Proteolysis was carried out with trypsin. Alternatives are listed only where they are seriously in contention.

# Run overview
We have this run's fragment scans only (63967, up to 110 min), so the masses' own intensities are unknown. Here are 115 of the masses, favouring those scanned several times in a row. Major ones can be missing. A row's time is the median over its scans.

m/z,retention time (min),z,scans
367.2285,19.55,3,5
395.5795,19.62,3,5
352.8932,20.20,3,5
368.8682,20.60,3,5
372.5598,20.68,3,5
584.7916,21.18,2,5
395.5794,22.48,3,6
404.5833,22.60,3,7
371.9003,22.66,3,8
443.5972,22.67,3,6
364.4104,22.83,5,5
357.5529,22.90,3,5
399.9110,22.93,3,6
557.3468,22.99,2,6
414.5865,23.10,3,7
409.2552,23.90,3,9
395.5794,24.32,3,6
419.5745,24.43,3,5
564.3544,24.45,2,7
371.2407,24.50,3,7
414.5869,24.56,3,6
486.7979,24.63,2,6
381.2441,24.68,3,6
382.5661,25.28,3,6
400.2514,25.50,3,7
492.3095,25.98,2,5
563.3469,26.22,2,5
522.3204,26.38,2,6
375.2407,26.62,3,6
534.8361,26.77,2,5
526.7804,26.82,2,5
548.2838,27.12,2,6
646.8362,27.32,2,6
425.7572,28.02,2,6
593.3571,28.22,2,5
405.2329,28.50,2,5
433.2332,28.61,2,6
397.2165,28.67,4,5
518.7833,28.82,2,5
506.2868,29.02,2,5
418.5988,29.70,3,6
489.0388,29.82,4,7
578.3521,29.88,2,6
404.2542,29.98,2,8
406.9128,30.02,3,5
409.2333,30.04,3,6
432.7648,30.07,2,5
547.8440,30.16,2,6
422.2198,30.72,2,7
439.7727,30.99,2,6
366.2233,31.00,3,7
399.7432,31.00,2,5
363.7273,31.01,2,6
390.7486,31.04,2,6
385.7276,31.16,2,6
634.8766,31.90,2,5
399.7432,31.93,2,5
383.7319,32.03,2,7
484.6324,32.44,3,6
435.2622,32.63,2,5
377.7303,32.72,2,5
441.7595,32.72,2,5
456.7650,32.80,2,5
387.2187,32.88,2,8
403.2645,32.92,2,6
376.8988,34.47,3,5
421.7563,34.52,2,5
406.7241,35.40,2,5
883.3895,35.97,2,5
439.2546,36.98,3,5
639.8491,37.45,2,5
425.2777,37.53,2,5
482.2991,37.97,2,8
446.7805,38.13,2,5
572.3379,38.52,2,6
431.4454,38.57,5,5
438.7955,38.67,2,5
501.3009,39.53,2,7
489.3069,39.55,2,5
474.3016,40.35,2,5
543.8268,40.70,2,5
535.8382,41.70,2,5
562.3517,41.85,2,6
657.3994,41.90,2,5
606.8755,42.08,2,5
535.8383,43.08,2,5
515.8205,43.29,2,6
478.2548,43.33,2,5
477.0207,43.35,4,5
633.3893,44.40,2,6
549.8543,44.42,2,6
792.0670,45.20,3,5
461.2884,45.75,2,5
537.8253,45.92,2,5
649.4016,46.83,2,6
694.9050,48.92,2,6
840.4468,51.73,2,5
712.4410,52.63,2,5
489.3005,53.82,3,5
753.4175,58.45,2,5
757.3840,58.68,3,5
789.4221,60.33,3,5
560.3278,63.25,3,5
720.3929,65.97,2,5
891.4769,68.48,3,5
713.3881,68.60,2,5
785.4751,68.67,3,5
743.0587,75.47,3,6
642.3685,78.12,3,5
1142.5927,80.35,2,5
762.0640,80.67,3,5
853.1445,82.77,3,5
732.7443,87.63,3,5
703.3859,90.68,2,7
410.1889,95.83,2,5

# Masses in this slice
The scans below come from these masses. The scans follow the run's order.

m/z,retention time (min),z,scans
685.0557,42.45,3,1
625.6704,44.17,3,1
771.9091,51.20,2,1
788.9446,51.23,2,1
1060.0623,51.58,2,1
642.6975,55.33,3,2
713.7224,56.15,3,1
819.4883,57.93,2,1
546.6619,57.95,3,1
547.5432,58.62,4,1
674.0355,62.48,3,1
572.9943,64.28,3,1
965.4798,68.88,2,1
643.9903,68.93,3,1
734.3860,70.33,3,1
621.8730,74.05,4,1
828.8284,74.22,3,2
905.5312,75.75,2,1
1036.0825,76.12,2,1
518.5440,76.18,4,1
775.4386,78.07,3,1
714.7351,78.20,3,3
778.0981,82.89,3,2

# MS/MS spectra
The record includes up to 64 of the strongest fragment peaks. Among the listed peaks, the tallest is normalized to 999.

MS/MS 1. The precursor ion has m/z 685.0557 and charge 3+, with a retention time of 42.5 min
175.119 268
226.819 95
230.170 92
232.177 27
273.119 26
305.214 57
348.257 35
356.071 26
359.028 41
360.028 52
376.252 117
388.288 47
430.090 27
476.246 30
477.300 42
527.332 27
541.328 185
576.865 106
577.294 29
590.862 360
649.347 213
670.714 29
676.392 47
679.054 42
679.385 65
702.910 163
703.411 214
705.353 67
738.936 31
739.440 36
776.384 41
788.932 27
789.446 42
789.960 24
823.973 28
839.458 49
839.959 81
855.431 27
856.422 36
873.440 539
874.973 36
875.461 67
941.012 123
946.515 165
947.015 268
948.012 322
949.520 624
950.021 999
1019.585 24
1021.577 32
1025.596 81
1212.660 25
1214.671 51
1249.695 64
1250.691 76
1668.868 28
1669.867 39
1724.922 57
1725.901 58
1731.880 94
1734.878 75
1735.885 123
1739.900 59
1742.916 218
Possible identities: {"(tmtpro)-ATGDK(tmtpro)VPAGATSVDR": "confident"}
Peak annotations:
m/z 873.440: y9
m/z 590.862: b6++
m/z 175.119: y1
m/z 703.411: b9++
m/z 649.347: b4
m/z 541.328: b5++
m/z 702.910: y11++
m/z 376.252: b1
m/z 839.959: y14++ M+1
m/z 705.353: y7
m/z 679.385: p-NH3+++
m/z 305.214: whole tag
m/z 839.458: y14++
m/z 477.300: b2
m/z 679.054: p-H2O+++
m/z 776.384: y8
m/z 856.422: y9-NH3
m/z 739.440: b10++ M+1
m/z 348.257: a1
m/z 738.936: b10++
m/z 476.246: y4
m/z 577.294: y5
m/z 823.973: b12-H2O++
m/z 855.431: y9-H2O
m/z 788.932: y13++
m/z 273.119: y2-NH3

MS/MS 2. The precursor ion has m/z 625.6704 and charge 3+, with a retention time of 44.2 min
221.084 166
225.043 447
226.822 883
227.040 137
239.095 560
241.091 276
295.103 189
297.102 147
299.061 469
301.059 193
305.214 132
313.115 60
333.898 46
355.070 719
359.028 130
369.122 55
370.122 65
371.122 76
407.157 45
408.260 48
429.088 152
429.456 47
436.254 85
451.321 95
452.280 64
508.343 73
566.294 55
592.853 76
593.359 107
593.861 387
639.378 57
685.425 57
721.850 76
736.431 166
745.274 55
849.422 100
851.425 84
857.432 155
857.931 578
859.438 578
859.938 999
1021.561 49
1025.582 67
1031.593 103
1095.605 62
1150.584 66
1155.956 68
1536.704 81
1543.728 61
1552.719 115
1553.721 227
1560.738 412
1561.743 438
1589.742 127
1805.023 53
Possible identities: {"(tmtpro)-METSTERPMGK(tmtpro)": "fairly confident"}
Peak annotations:
m/z 736.431: y4
m/z 305.214: whole tag
m/z 451.321: y1
m/z 436.254: b1
m/z 508.343: y2
m/z 639.378: y3
m/z 1021.561: y6
m/z 408.260: a1

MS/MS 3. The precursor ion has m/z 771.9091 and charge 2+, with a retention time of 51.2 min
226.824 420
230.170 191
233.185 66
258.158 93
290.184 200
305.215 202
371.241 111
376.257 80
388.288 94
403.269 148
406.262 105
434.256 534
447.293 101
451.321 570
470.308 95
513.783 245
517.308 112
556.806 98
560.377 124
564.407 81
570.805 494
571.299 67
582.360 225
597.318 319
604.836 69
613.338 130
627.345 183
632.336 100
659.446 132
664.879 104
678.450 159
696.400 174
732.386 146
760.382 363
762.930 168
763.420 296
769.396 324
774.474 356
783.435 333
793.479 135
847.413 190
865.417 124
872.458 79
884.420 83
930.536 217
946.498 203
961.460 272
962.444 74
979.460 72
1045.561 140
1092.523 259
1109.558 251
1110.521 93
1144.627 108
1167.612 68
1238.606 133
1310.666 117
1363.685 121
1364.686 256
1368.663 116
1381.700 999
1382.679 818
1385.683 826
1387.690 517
Possible identities: {"(tmtpro)-EYYSNMK(tmtpro)": "confident"}
Peak annotations:
m/z 451.321: y1
m/z 434.256: b1
m/z 760.382: b3
m/z 783.435: y4
m/z 597.318: b2
m/z 961.460: b5
m/z 1092.523: y6-NH3
m/z 1109.558: y6
m/z 582.360: y2
m/z 946.498: y5
m/z 305.215: whole tag
m/z 847.413: b4
m/z 696.400: y3
m/z 732.386: a3
m/z 406.262: a1

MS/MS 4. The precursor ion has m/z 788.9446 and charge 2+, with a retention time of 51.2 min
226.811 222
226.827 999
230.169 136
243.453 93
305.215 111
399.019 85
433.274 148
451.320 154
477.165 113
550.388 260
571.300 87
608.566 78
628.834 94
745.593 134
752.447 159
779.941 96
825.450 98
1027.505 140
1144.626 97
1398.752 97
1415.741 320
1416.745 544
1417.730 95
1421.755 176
Possible identities: {"(tmtpro)-QSFSASDVK(tmtpro)": "confident"}
Peak annotations:
m/z 550.388: y2
m/z 752.447: y4
m/z 451.320: y1
m/z 433.274: b1
m/z 1027.505: b7
m/z 305.215: whole tag
m/z 825.450: b5
m/z 1144.626: y8
m/z 779.941: p-H2O++

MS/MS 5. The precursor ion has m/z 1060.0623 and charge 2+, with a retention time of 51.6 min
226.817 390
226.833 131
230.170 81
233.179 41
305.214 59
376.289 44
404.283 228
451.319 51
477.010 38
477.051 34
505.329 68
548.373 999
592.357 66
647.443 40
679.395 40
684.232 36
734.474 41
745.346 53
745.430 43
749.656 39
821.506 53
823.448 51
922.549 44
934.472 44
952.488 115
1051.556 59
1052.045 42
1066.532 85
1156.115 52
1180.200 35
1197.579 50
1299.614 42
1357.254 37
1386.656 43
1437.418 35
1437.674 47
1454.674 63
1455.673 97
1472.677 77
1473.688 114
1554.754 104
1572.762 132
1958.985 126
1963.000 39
Possible identities: {"(tmtpro)-VTSSGSENMTSSVPK(tmtpro)": "confident"}
Peak annotations:
m/z 548.373: y2
m/z 404.283: b1
m/z 952.488: b7
m/z 1473.688: b12 M+1
m/z 1455.673: b12-H2O M+1
m/z 1066.532: b8
m/z 1472.677: b12
m/z 505.329: b2
m/z 592.357: b3
m/z 1454.674: b12-H2O
m/z 305.214: whole tag
m/z 1051.556: p-NH3++
m/z 821.506: y5
m/z 451.319: y1
m/z 823.448: b6
m/z 1197.579: b9
m/z 376.289: a1
m/z 934.472: b7-H2O
m/z 922.549: y6
m/z 734.474: y4
m/z 647.443: y3
m/z 679.395: b4

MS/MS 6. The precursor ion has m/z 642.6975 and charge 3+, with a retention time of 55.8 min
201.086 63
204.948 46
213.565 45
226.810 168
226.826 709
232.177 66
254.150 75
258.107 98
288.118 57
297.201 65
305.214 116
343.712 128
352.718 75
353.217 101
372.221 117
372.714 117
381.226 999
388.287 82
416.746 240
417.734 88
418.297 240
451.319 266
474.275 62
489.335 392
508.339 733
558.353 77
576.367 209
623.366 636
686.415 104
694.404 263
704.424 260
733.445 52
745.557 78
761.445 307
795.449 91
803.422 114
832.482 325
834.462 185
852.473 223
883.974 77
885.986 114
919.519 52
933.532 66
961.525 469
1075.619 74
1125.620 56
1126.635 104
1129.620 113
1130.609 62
Possible identities: {"(tmtpro)-LASQGAELGTAN(deam)GK(tmtpro)": "confident"}
Peak annotations:
m/z 508.339: y2
m/z 623.366: y3
m/z 961.525: b7
m/z 489.335: b2
m/z 832.482: b6
m/z 761.445: b5
m/z 451.319: y1
m/z 694.404: y4
m/z 704.424: b4
m/z 418.297: b1
m/z 852.473: y6
m/z 576.367: b3
m/z 834.462: y6-H2O
m/z 305.214: whole tag
m/z 686.415: b4-H2O
m/z 258.107: int GAE
m/z 795.449: y5
m/z 417.734: y6-H2O++
m/z 558.353: b3-H2O
m/z 933.532: a7
m/z 201.086: int AE
m/z 474.275: y7-H2O++
m/z 288.118: int TAN(deam)
m/z 733.445: a5

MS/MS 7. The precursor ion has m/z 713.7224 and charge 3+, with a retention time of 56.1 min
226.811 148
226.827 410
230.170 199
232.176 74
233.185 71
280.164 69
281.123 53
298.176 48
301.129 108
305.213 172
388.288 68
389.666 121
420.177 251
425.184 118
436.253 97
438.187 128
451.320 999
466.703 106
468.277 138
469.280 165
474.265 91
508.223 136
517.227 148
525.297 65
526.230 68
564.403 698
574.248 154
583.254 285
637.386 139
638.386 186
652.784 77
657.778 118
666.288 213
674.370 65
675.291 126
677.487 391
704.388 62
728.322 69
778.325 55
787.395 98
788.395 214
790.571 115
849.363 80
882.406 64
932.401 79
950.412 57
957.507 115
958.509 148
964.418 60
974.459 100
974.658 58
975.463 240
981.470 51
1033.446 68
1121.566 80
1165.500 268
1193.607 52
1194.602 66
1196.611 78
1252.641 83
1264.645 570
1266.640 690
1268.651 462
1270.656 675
Possible identities: {"HYHPQDATTNPSLLLK(tmtpro)": "confident"}
Peak annotations:
m/z 451.320: y1
m/z 564.403: y2
m/z 677.487: y3
m/z 583.254: b10++
m/z 1165.500: b10
m/z 420.177: b3-H2O
m/z 666.288: b12-H2O++
m/z 305.213: whole tag
m/z 574.248: b10-H2O++
m/z 517.227: b4-H2O
m/z 637.386: y9-NH3++
m/z 438.187: b3
m/z 675.291: b12++
m/z 389.666: b6++
m/z 425.184: b7++
m/z 790.571: y4
m/z 301.129: b2
m/z 466.703: b8-H2O++
m/z 849.363: b7
m/z 932.401: b8-H2O
m/z 280.164: int PSL-H2O
m/z 1033.446: b9-H2O
m/z 526.230: b9++
m/z 974.658: y6
m/z 950.412: b8
m/z 778.325: b6
m/z 298.176: int PSL

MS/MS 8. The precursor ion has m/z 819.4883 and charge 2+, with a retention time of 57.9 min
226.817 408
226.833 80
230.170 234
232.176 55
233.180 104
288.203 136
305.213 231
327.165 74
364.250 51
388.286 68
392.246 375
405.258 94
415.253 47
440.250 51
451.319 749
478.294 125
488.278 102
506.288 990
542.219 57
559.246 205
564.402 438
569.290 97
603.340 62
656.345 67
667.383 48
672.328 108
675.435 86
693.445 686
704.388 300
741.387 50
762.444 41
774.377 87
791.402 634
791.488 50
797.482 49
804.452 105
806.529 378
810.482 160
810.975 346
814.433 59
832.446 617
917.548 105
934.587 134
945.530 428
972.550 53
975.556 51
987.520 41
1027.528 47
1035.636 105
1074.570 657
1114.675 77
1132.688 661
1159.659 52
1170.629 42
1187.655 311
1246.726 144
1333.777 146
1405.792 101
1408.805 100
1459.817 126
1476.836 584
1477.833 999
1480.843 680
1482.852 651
Possible identities: {"(tmtpro)-SNPTQIEIK(tmtpro)": "confident"}
Peak annotations:
m/z 506.288: b2
m/z 451.319: y1
m/z 693.445: y3
m/z 1132.688: y7
m/z 1074.570: b7
m/z 832.446: b5
m/z 564.402: y2
m/z 945.530: b6
m/z 806.529: y4
m/z 392.246: b1
m/z 810.975: p-NH3++
m/z 1187.655: b8
m/z 704.388: b4
m/z 305.213: whole tag
m/z 810.482: p-H2O++
m/z 1246.726: y8
m/z 934.587: y5
m/z 478.294: a2
m/z 804.452: a5
m/z 1035.636: y6
m/z 488.278: b2-H2O
m/z 569.290: int PTQIE
m/z 675.435: y3-H2O
m/z 1114.675: y7-H2O
m/z 327.165: int PTQ
m/z 603.340: b3
m/z 814.433: b5-H2O
m/z 1159.659: a8
m/z 440.250: int PTQI
m/z 364.250: a1
m/z 1170.629: b8-NH3

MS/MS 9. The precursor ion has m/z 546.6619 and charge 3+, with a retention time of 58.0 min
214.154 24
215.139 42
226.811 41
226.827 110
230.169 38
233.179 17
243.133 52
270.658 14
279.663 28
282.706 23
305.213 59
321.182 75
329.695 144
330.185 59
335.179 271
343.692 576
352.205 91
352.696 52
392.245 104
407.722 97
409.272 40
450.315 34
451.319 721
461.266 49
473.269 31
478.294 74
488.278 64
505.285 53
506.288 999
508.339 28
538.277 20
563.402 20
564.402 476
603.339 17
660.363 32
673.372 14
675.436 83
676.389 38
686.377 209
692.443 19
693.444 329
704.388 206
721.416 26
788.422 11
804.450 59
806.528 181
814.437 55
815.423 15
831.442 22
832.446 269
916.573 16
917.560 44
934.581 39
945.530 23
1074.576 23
Same neutral mass as scan 8, at another charge and at about the same time. Recurring here: that scan's b5, b6, b7, y1, y2, y3, y4 and y5.
Possible identities: {"(tmtpro)-SNPTQIEIK(tmtpro)": "confident"}
Peak annotations:
m/z 506.288: b2
m/z 451.319: y1
m/z 564.402: y2
m/z 693.444: y3
m/z 832.446: b5
m/z 686.377: b4-H2O
m/z 704.388: b4
m/z 806.528: y4
m/z 392.245: b1
m/z 675.436: y3-H2O
m/z 478.294: a2
m/z 488.278: b2-H2O
m/z 804.450: a5
m/z 305.213: whole tag
m/z 814.437: b5-H2O
m/z 243.133: int IE
m/z 917.560: y5-NH3
m/z 215.139: int IE-CO
m/z 934.581: y5
m/z 676.389: a4
m/z 945.530: b6
m/z 1074.576: b7
m/z 282.706: y2++
m/z 603.339: b3
m/z 916.573: y5-H2O
m/z 815.423: b5-NH3

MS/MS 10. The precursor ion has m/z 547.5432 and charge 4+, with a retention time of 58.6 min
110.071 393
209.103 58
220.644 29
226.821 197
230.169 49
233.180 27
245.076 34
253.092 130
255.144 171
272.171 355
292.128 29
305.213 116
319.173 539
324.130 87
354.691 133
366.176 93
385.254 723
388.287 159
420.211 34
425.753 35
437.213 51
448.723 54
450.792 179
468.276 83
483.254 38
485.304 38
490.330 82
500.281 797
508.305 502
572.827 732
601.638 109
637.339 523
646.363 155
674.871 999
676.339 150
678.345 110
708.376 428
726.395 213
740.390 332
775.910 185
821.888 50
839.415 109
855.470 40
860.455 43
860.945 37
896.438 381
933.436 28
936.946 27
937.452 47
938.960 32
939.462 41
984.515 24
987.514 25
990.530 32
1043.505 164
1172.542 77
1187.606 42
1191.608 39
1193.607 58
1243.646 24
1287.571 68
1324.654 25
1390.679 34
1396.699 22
Possible identities: {"(tmtpro)-YK(tmtpro)DEFGMAHDIPR": "confident"}
Peak annotations:
m/z 674.871: b6++
m/z 500.281: y4
m/z 572.827: b4++
m/z 385.254: y3
m/z 319.173: y5++
m/z 637.339: y5
m/z 508.305: b3++
m/z 708.376: y6
m/z 110.071: imm(H)
m/z 896.438: y8
m/z 272.171: y2
m/z 740.390: b7++
m/z 775.910: b8++
m/z 450.792: b2++
m/z 255.144: y2-NH3
m/z 1043.505: y9
m/z 646.363: b5++
m/z 354.691: y6++
m/z 253.092: int HD
m/z 305.213: whole tag
m/z 601.638: b10+++
m/z 839.415: y7
m/z 366.176: int HDI
m/z 324.130: int AHD
m/z 468.276: b1
m/z 1172.542: y10
m/z 1287.571: y11
m/z 209.103: int AH
m/z 448.723: y8++
m/z 437.213: int AHDI
m/z 483.254: y4-NH3
m/z 245.076: int DE
m/z 420.211: y7++

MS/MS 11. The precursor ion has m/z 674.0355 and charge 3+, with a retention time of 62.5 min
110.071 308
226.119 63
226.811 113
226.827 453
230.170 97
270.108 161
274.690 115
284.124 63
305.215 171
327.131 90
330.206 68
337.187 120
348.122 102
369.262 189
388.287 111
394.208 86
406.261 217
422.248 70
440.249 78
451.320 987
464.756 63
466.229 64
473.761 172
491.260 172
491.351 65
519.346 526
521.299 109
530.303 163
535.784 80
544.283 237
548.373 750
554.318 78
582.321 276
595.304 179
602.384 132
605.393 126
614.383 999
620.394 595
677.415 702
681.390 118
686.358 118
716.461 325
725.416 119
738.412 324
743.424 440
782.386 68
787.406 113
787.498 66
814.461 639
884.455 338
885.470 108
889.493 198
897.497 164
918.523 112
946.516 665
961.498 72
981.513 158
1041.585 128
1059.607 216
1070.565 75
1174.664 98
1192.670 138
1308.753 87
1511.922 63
Possible identities: {"(tmtpro)-TITGPN(deam)GLM(ox)AEYK(tmtpro)": "confident"}
Peak annotations:
m/z 614.383: y2
m/z 451.320: y1
m/z 677.415: b4
m/z 946.516: b7
m/z 814.461: y4
m/z 620.394: b3
m/z 519.346: b2
m/z 743.424: y3
m/z 406.261: b1
m/z 1059.607: b8
m/z 889.493: b6
m/z 305.215: whole tag
m/z 897.497: y5-CH4SO
m/z 270.108: int GPN(deam)
m/z 602.384: b3-H2O
m/z 1041.585: b8-H2O
m/z 725.416: y3-H2O
m/z 918.523: a7
m/z 348.122: int M(ox)AE
m/z 327.131: int GPN(deam)G
m/z 961.498: y5
m/z 491.351: a2

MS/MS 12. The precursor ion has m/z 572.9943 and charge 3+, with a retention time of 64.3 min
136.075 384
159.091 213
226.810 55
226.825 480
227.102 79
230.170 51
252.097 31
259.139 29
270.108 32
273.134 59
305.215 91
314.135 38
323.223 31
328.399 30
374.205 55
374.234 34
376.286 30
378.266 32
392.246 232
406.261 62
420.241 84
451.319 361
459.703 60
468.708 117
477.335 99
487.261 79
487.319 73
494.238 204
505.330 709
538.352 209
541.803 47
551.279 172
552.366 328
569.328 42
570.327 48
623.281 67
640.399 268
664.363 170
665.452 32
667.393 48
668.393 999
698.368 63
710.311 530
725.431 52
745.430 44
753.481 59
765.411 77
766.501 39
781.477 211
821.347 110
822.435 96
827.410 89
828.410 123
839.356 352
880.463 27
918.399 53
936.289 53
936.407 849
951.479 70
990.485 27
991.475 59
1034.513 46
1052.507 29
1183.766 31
Possible identities: {"(tmtpro)-DMITGETLTK(tmtpro)": "confident"}
Peak annotations:
m/z 451.319: y1
m/z 552.366: y2
m/z 392.246: a1
m/z 551.279: b2
m/z 664.363: b3
m/z 822.435: b5
m/z 305.215: whole tag
m/z 420.241: b1
m/z 765.411: b4
m/z 951.479: b6
m/z 1034.513: b7-H2O
m/z 766.501: y4
m/z 665.452: y3

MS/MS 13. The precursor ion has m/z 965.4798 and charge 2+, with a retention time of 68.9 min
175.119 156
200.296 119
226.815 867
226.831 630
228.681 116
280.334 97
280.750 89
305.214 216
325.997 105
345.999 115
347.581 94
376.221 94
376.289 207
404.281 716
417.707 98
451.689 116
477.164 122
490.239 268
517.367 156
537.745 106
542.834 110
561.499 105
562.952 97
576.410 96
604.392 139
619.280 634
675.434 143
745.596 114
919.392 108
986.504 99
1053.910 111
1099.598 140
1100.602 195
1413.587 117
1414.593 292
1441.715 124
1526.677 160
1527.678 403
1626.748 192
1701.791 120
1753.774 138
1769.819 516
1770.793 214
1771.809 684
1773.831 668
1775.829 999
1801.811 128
Possible identities: {"(tmtpro)-VLSASSYSPDEWER": "confident"}
Peak annotations:
m/z 404.281: b1
m/z 619.280: y4
m/z 490.239: y3
m/z 305.214: whole tag
m/z 376.289: a1
m/z 1526.677: y13
m/z 517.367: b2
m/z 175.119: y1
m/z 675.434: b4
m/z 1099.598: b8
m/z 604.392: b3
m/z 1413.587: y12
m/z 576.410: a3

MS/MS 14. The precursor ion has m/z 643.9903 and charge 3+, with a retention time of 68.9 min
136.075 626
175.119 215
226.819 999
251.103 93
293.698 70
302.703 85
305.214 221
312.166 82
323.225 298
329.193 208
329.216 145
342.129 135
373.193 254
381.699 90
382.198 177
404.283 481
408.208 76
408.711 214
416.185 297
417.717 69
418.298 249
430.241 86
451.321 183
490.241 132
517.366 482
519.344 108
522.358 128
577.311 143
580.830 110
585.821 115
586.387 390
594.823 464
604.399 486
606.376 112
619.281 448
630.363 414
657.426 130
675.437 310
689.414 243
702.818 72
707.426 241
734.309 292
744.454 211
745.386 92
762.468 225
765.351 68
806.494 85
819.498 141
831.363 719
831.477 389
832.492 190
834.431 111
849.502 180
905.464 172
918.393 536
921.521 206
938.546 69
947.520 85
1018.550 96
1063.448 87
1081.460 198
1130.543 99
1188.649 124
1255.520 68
Same neutral mass as scan 13, in a different charge state and at about the same time. Shared peaks include that scan's b1, b2, b3, b4, y1, y3 and y4.
Possible identities: {"(tmtpro)-VLSASSYSPDEWER": "confident"}
Peak annotations:
m/z 831.363: y6
m/z 136.075: imm(Y)
m/z 918.393: y7
m/z 604.399: b3
m/z 517.366: b2
m/z 404.283: b1
m/z 619.281: y4
m/z 586.387: b3-H2O
m/z 675.437: b4
m/z 416.185: y6++
m/z 734.309: y5
m/z 762.468: b5
m/z 305.214: whole tag
m/z 175.119: y1
m/z 744.454: b5-H2O
m/z 1081.460: y8
m/z 849.502: b6
m/z 342.129: int PDE
m/z 490.241: y3
m/z 657.426: b4-H2O
m/z 251.103: int SY
m/z 1063.448: y8-H2O
m/z 1255.520: y10

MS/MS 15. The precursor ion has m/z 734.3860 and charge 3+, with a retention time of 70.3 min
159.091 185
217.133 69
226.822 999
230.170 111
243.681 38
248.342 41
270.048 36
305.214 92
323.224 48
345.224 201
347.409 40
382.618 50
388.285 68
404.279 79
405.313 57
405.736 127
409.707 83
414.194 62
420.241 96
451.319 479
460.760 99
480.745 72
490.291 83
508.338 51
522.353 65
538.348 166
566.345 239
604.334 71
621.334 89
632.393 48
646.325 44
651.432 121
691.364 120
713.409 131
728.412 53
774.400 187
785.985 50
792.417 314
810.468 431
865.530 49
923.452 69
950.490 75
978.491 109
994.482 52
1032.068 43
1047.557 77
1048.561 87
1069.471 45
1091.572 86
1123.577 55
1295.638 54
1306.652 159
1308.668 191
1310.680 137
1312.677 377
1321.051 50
Possible identities: no confident match

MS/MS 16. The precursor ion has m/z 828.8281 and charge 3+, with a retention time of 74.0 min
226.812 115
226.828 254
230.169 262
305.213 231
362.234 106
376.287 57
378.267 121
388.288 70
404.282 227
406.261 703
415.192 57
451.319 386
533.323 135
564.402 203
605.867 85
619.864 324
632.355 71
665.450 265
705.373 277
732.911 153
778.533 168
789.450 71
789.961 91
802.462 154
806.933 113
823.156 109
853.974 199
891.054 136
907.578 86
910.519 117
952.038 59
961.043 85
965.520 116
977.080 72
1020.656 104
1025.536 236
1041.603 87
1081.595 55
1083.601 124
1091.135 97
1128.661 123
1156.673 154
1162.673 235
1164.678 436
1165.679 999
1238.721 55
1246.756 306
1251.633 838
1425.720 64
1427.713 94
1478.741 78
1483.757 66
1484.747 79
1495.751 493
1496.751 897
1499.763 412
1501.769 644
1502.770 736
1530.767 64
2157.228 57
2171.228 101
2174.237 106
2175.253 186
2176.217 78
Possible identities: {"(tmtpro)-VEGDTK(tmtpro)PELELTLK(tmtpro)": "confident"}
Peak annotations:
m/z 451.319: y1
m/z 619.864: b6++
m/z 1246.756: y8
m/z 705.373: b4
m/z 665.450: y3
m/z 305.213: whole tag
m/z 404.282: b1
m/z 564.402: y2
m/z 853.974: b10++
m/z 778.533: y4
m/z 732.911: b8++
m/z 533.323: b2
m/z 910.519: b11++
m/z 823.156: p-NH3+++
m/z 1020.656: y6
m/z 907.578: y5
m/z 961.043: b12++
m/z 789.450: b9++
m/z 952.038: b12-H2O++
m/z 376.287: a1
m/z 1238.721: b6

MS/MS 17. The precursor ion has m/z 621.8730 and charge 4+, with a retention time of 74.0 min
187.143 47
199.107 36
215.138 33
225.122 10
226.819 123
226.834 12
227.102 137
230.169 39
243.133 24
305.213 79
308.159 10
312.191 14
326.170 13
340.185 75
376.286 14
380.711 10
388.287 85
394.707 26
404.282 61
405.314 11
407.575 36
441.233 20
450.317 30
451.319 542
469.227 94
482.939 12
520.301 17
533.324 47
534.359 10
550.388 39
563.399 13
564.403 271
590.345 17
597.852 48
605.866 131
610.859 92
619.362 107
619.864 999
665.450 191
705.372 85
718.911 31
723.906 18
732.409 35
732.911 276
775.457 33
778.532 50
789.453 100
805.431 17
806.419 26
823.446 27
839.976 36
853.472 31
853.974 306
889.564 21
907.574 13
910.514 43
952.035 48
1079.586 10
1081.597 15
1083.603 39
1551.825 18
The same neutral mass as scan 16, in a different charge state and at about the same time. Recurring here: that scan's b9++, b10++, b11++, y1, y2, y3, y4 and y5.
Possible identities: {"(tmtpro)-VEGDTK(tmtpro)PELELTLK(tmtpro)": "confident"}
Peak annotations:
m/z 619.864: b6++
m/z 451.319: y1
m/z 853.974: b10++
m/z 732.911: b8++
m/z 564.403: y2
m/z 665.450: y3
m/z 227.102: int PE
m/z 789.453: b9++
m/z 469.227: int PELE
m/z 610.859: b6-H2O++
m/z 705.372: b4
m/z 305.213: whole tag
m/z 340.185: int PEL
m/z 404.282: b1
m/z 778.532: y4
m/z 952.035: b12-H2O++
m/z 187.143: int LT-CO
m/z 533.324: b2
m/z 910.514: b11++
m/z 199.107: int PE-CO
m/z 215.138: int LT
m/z 806.419: b5
m/z 243.133: int EL
m/z 889.564: y5-H2O
m/z 723.906: b8-H2O++
m/z 590.345: b3
m/z 376.286: a1
m/z 907.574: y5
m/z 534.359: int TK(tmtpro)
m/z 225.122: int EL-H2O

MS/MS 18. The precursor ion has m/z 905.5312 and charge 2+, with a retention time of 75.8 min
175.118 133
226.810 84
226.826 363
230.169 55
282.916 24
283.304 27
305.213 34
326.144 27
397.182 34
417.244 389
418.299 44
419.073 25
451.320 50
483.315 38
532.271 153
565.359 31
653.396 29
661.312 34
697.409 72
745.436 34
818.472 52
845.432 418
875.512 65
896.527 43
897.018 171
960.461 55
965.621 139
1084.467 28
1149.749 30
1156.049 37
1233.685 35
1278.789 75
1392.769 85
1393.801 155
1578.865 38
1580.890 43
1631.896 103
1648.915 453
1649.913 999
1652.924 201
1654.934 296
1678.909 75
Possible identities: {"(tmtpro)-LK(tmtpro)DALEDLER": "confident"}
Peak annotations:
m/z 845.432: y7
m/z 417.244: y3
m/z 897.018: p-NH3++
m/z 1393.801: b7
m/z 532.271: y4
m/z 965.621: b3
m/z 175.118: y1
m/z 1392.769: y9
m/z 1278.789: b6
m/z 697.409: b7++
m/z 960.461: y8
m/z 818.472: b9++
m/z 418.299: b1
m/z 896.527: p-H2O++
m/z 305.213: whole tag
m/z 745.436: b8-NH3++
m/z 661.312: y5
m/z 1149.749: b5

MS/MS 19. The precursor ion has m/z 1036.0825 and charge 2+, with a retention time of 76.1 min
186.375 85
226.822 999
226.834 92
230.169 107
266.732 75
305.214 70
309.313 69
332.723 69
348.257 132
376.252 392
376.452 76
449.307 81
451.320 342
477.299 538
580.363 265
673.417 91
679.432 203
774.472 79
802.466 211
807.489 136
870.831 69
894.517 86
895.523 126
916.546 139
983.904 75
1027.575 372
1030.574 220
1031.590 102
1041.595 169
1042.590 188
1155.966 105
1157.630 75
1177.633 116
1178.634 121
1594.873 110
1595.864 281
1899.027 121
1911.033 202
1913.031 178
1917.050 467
Possible identities: {"(tmtpro)-ATPVELDFSQVEK(tmtpro)": "confident"}
Peak annotations:
m/z 477.299: b2
m/z 376.252: b1
m/z 1027.575: p-NH3++
m/z 451.320: y1
m/z 580.363: y2
m/z 1030.574: b7
m/z 802.466: b5
m/z 679.432: y3
m/z 1042.590: y6 M+1
m/z 1041.595: y6
m/z 807.489: y4
m/z 348.257: a1
m/z 1178.634: b8 M+1
m/z 1177.633: b8
m/z 1594.873: y11
m/z 673.417: b4
m/z 894.517: y5
m/z 449.307: a2
m/z 774.472: a5
m/z 305.214: whole tag

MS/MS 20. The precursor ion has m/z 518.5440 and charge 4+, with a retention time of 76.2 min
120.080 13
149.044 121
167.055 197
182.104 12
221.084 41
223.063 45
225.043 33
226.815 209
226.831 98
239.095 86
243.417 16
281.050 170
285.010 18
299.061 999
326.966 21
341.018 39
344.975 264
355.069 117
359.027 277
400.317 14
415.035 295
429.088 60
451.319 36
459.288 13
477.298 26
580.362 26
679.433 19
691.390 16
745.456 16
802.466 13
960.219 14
Same neutral mass as scan 19, at another charge and at about the same time. Shared peaks include scan 19's b2, b5, y1, y2 and y3.
Possible identities: {"(tmtpro)-ATPVELDFSQVEK(tmtpro)": "fairly confident"}
Peak annotations:
m/z 451.319: y1
m/z 580.362: y2
m/z 477.298: b2
m/z 679.433: y3
m/z 120.080: imm(F)
m/z 459.288: b2-H2O
m/z 802.466: b5

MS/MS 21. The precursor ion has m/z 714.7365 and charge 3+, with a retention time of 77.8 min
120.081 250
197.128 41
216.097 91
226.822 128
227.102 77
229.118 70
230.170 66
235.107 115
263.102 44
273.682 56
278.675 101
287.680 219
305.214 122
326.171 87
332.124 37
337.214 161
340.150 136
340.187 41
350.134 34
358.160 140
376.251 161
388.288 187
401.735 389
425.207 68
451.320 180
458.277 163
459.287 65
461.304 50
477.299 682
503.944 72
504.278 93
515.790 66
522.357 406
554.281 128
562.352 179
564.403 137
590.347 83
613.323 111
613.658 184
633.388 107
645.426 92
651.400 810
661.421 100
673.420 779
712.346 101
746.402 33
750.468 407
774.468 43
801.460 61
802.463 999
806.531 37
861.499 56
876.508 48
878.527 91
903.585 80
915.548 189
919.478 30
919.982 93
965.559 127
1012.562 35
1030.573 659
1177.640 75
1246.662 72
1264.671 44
Against scan 19, the neutral mass is about 71.04 Da heavier. The peaks in common include that scan's b1, b2, b4, b5, b7 and b8. Shifted by that mass: that scan's y1 to 522.357 (y2 here), y2 to 651.400 (y3 here), y3 to 750.468 (y4 here), y4 to 878.527 (y5 here), y5 to 965.559 (y6 here).
Possible identities: {"(tmtpro)-ATPVELDFSQVEK(tmtpro)A": "confident"}
Peak annotations:
m/z 802.463: b5
m/z 651.400: y3
m/z 673.420: b4
m/z 477.299: b2
m/z 1030.573: b7
m/z 750.468: y4
m/z 522.357: y2
m/z 120.081: imm(F)
m/z 915.548: b6
m/z 562.352: int EK(tmtpro)
m/z 376.251: b1
m/z 358.160: int ELD
m/z 340.150: int ELD-H2O
m/z 554.281: int PVELD
m/z 965.559: y6
m/z 305.214: whole tag
m/z 235.107: int FS
m/z 633.388: y3-H2O
m/z 661.421: int VEK(tmtpro)
m/z 645.426: a4
m/z 216.097: int SQ
m/z 878.527: y5
m/z 326.171: int PVE
m/z 1177.640: b8
m/z 1246.662: b9-H2O
m/z 229.118: int VE
m/z 459.287: b2-H2O
m/z 861.499: y5-NH3
m/z 1264.671: b9
m/z 263.102: int DF
m/z 774.468: a5
m/z 197.128: int PV
m/z 332.124: int DFS-H2O
m/z 1012.562: b7-H2O
m/z 350.134: int DFS

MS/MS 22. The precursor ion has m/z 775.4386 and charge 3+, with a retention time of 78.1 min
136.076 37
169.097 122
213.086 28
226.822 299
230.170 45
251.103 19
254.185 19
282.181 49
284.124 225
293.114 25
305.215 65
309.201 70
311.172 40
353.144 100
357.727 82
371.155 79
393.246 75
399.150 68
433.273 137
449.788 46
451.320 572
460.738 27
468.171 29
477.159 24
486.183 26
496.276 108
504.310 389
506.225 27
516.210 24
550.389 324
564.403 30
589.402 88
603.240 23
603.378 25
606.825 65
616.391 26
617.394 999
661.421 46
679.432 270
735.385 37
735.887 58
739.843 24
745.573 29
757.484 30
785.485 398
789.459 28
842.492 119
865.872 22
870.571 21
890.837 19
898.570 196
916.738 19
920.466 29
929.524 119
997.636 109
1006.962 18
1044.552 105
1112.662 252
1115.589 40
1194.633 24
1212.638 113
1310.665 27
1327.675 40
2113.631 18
Possible identities: {"(tmtpro)-QALPAIVDPADSYEVK(tmtpro)": "confident"}
Peak annotations:
m/z 617.394: b3
m/z 451.320: y1
m/z 785.485: b5
m/z 504.310: b2
m/z 550.389: y2
m/z 679.432: y3
m/z 1112.662: b8
m/z 284.124: int DPA
m/z 898.570: b6
m/z 433.273: b1
m/z 169.097: int PA
m/z 842.492: y4
m/z 929.524: y5
m/z 1212.638: y8
m/z 997.636: b7
m/z 496.276: int PAIVD
m/z 1044.552: y6
m/z 589.402: a3
m/z 371.155: int PADS
m/z 399.150: int DPAD
m/z 606.825: y8++
m/z 305.215: whole tag
m/z 282.181: int ALP
m/z 661.421: y3-H2O
m/z 1115.589: y7
m/z 1327.675: y9
m/z 136.076: imm(Y)
m/z 757.484: a5
m/z 213.086: int DP
m/z 293.114: int YE
m/z 1194.633: y8-H2O
m/z 870.571: a6
m/z 251.103: int SY

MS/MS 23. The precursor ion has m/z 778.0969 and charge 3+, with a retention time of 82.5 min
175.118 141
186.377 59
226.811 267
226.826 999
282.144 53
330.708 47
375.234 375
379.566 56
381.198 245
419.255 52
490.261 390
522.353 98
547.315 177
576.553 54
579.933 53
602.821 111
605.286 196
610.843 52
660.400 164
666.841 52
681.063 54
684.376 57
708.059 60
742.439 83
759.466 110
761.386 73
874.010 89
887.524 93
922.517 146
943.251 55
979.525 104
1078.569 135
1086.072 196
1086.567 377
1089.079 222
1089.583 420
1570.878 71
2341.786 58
Possible identities: {"(tmtpro)-NQIVQLETILDRN(deam)DISR": "confident"}
Peak annotations:
m/z 490.261: y4
m/z 375.234: y3
m/z 381.198: y6++
m/z 605.286: y5
m/z 547.315: b2
m/z 660.400: b3
m/z 175.118: y1
m/z 759.466: b4
m/z 979.525: b14++
m/z 887.524: b5
m/z 742.439: b4-NH3
m/z 761.386: y6
m/z 419.255: b1
m/z 666.841: y11++

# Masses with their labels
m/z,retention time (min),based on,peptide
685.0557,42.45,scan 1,(tmtpro)-ATGDK(tmtpro)VPAGATSVDR
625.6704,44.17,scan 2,(tmtpro)-METSTERPMGK(tmtpro)
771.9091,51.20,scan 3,(tmtpro)-EYYSNMK(tmtpro)
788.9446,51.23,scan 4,(tmtpro)-QSFSASDVK(tmtpro)
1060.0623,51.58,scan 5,(tmtpro)-VTSSGSENMTSSVPK(tmtpro)
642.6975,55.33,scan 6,(tmtpro)-LASQGAELGTAN(deam)GK(tmtpro)
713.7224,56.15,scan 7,HYHPQDATTNPSLLLK(tmtpro)
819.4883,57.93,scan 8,(tmtpro)-SNPTQIEIK(tmtpro)
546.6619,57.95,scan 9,(tmtpro)-SNPTQIEIK(tmtpro)
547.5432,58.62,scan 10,(tmtpro)-YK(tmtpro)DEFGMAHDIPR
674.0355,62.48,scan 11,(tmtpro)-TITGPN(deam)GLM(ox)AEYK(tmtpro)
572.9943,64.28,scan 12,(tmtpro)-DMITGETLTK(tmtpro)
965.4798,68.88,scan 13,(tmtpro)-VLSASSYSPDEWER
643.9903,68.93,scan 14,(tmtpro)-VLSASSYSPDEWER
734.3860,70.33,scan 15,no label
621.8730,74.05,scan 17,(tmtpro)-VEGDTK(tmtpro)PELELTLK(tmtpro)
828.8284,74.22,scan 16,(tmtpro)-VEGDTK(tmtpro)PELELTLK(tmtpro)
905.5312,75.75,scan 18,(tmtpro)-LK(tmtpro)DALEDLER
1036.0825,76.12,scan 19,(tmtpro)-ATPVELDFSQVEK(tmtpro)
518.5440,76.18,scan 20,(tmtpro)-ATPVELDFSQVEK(tmtpro)
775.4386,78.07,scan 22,(tmtpro)-QALPAIVDPADSYEVK(tmtpro)
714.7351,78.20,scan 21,(tmtpro)-ATPVELDFSQVEK(tmtpro)A
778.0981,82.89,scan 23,(tmtpro)-NQIVQLETILDRN(deam)DISR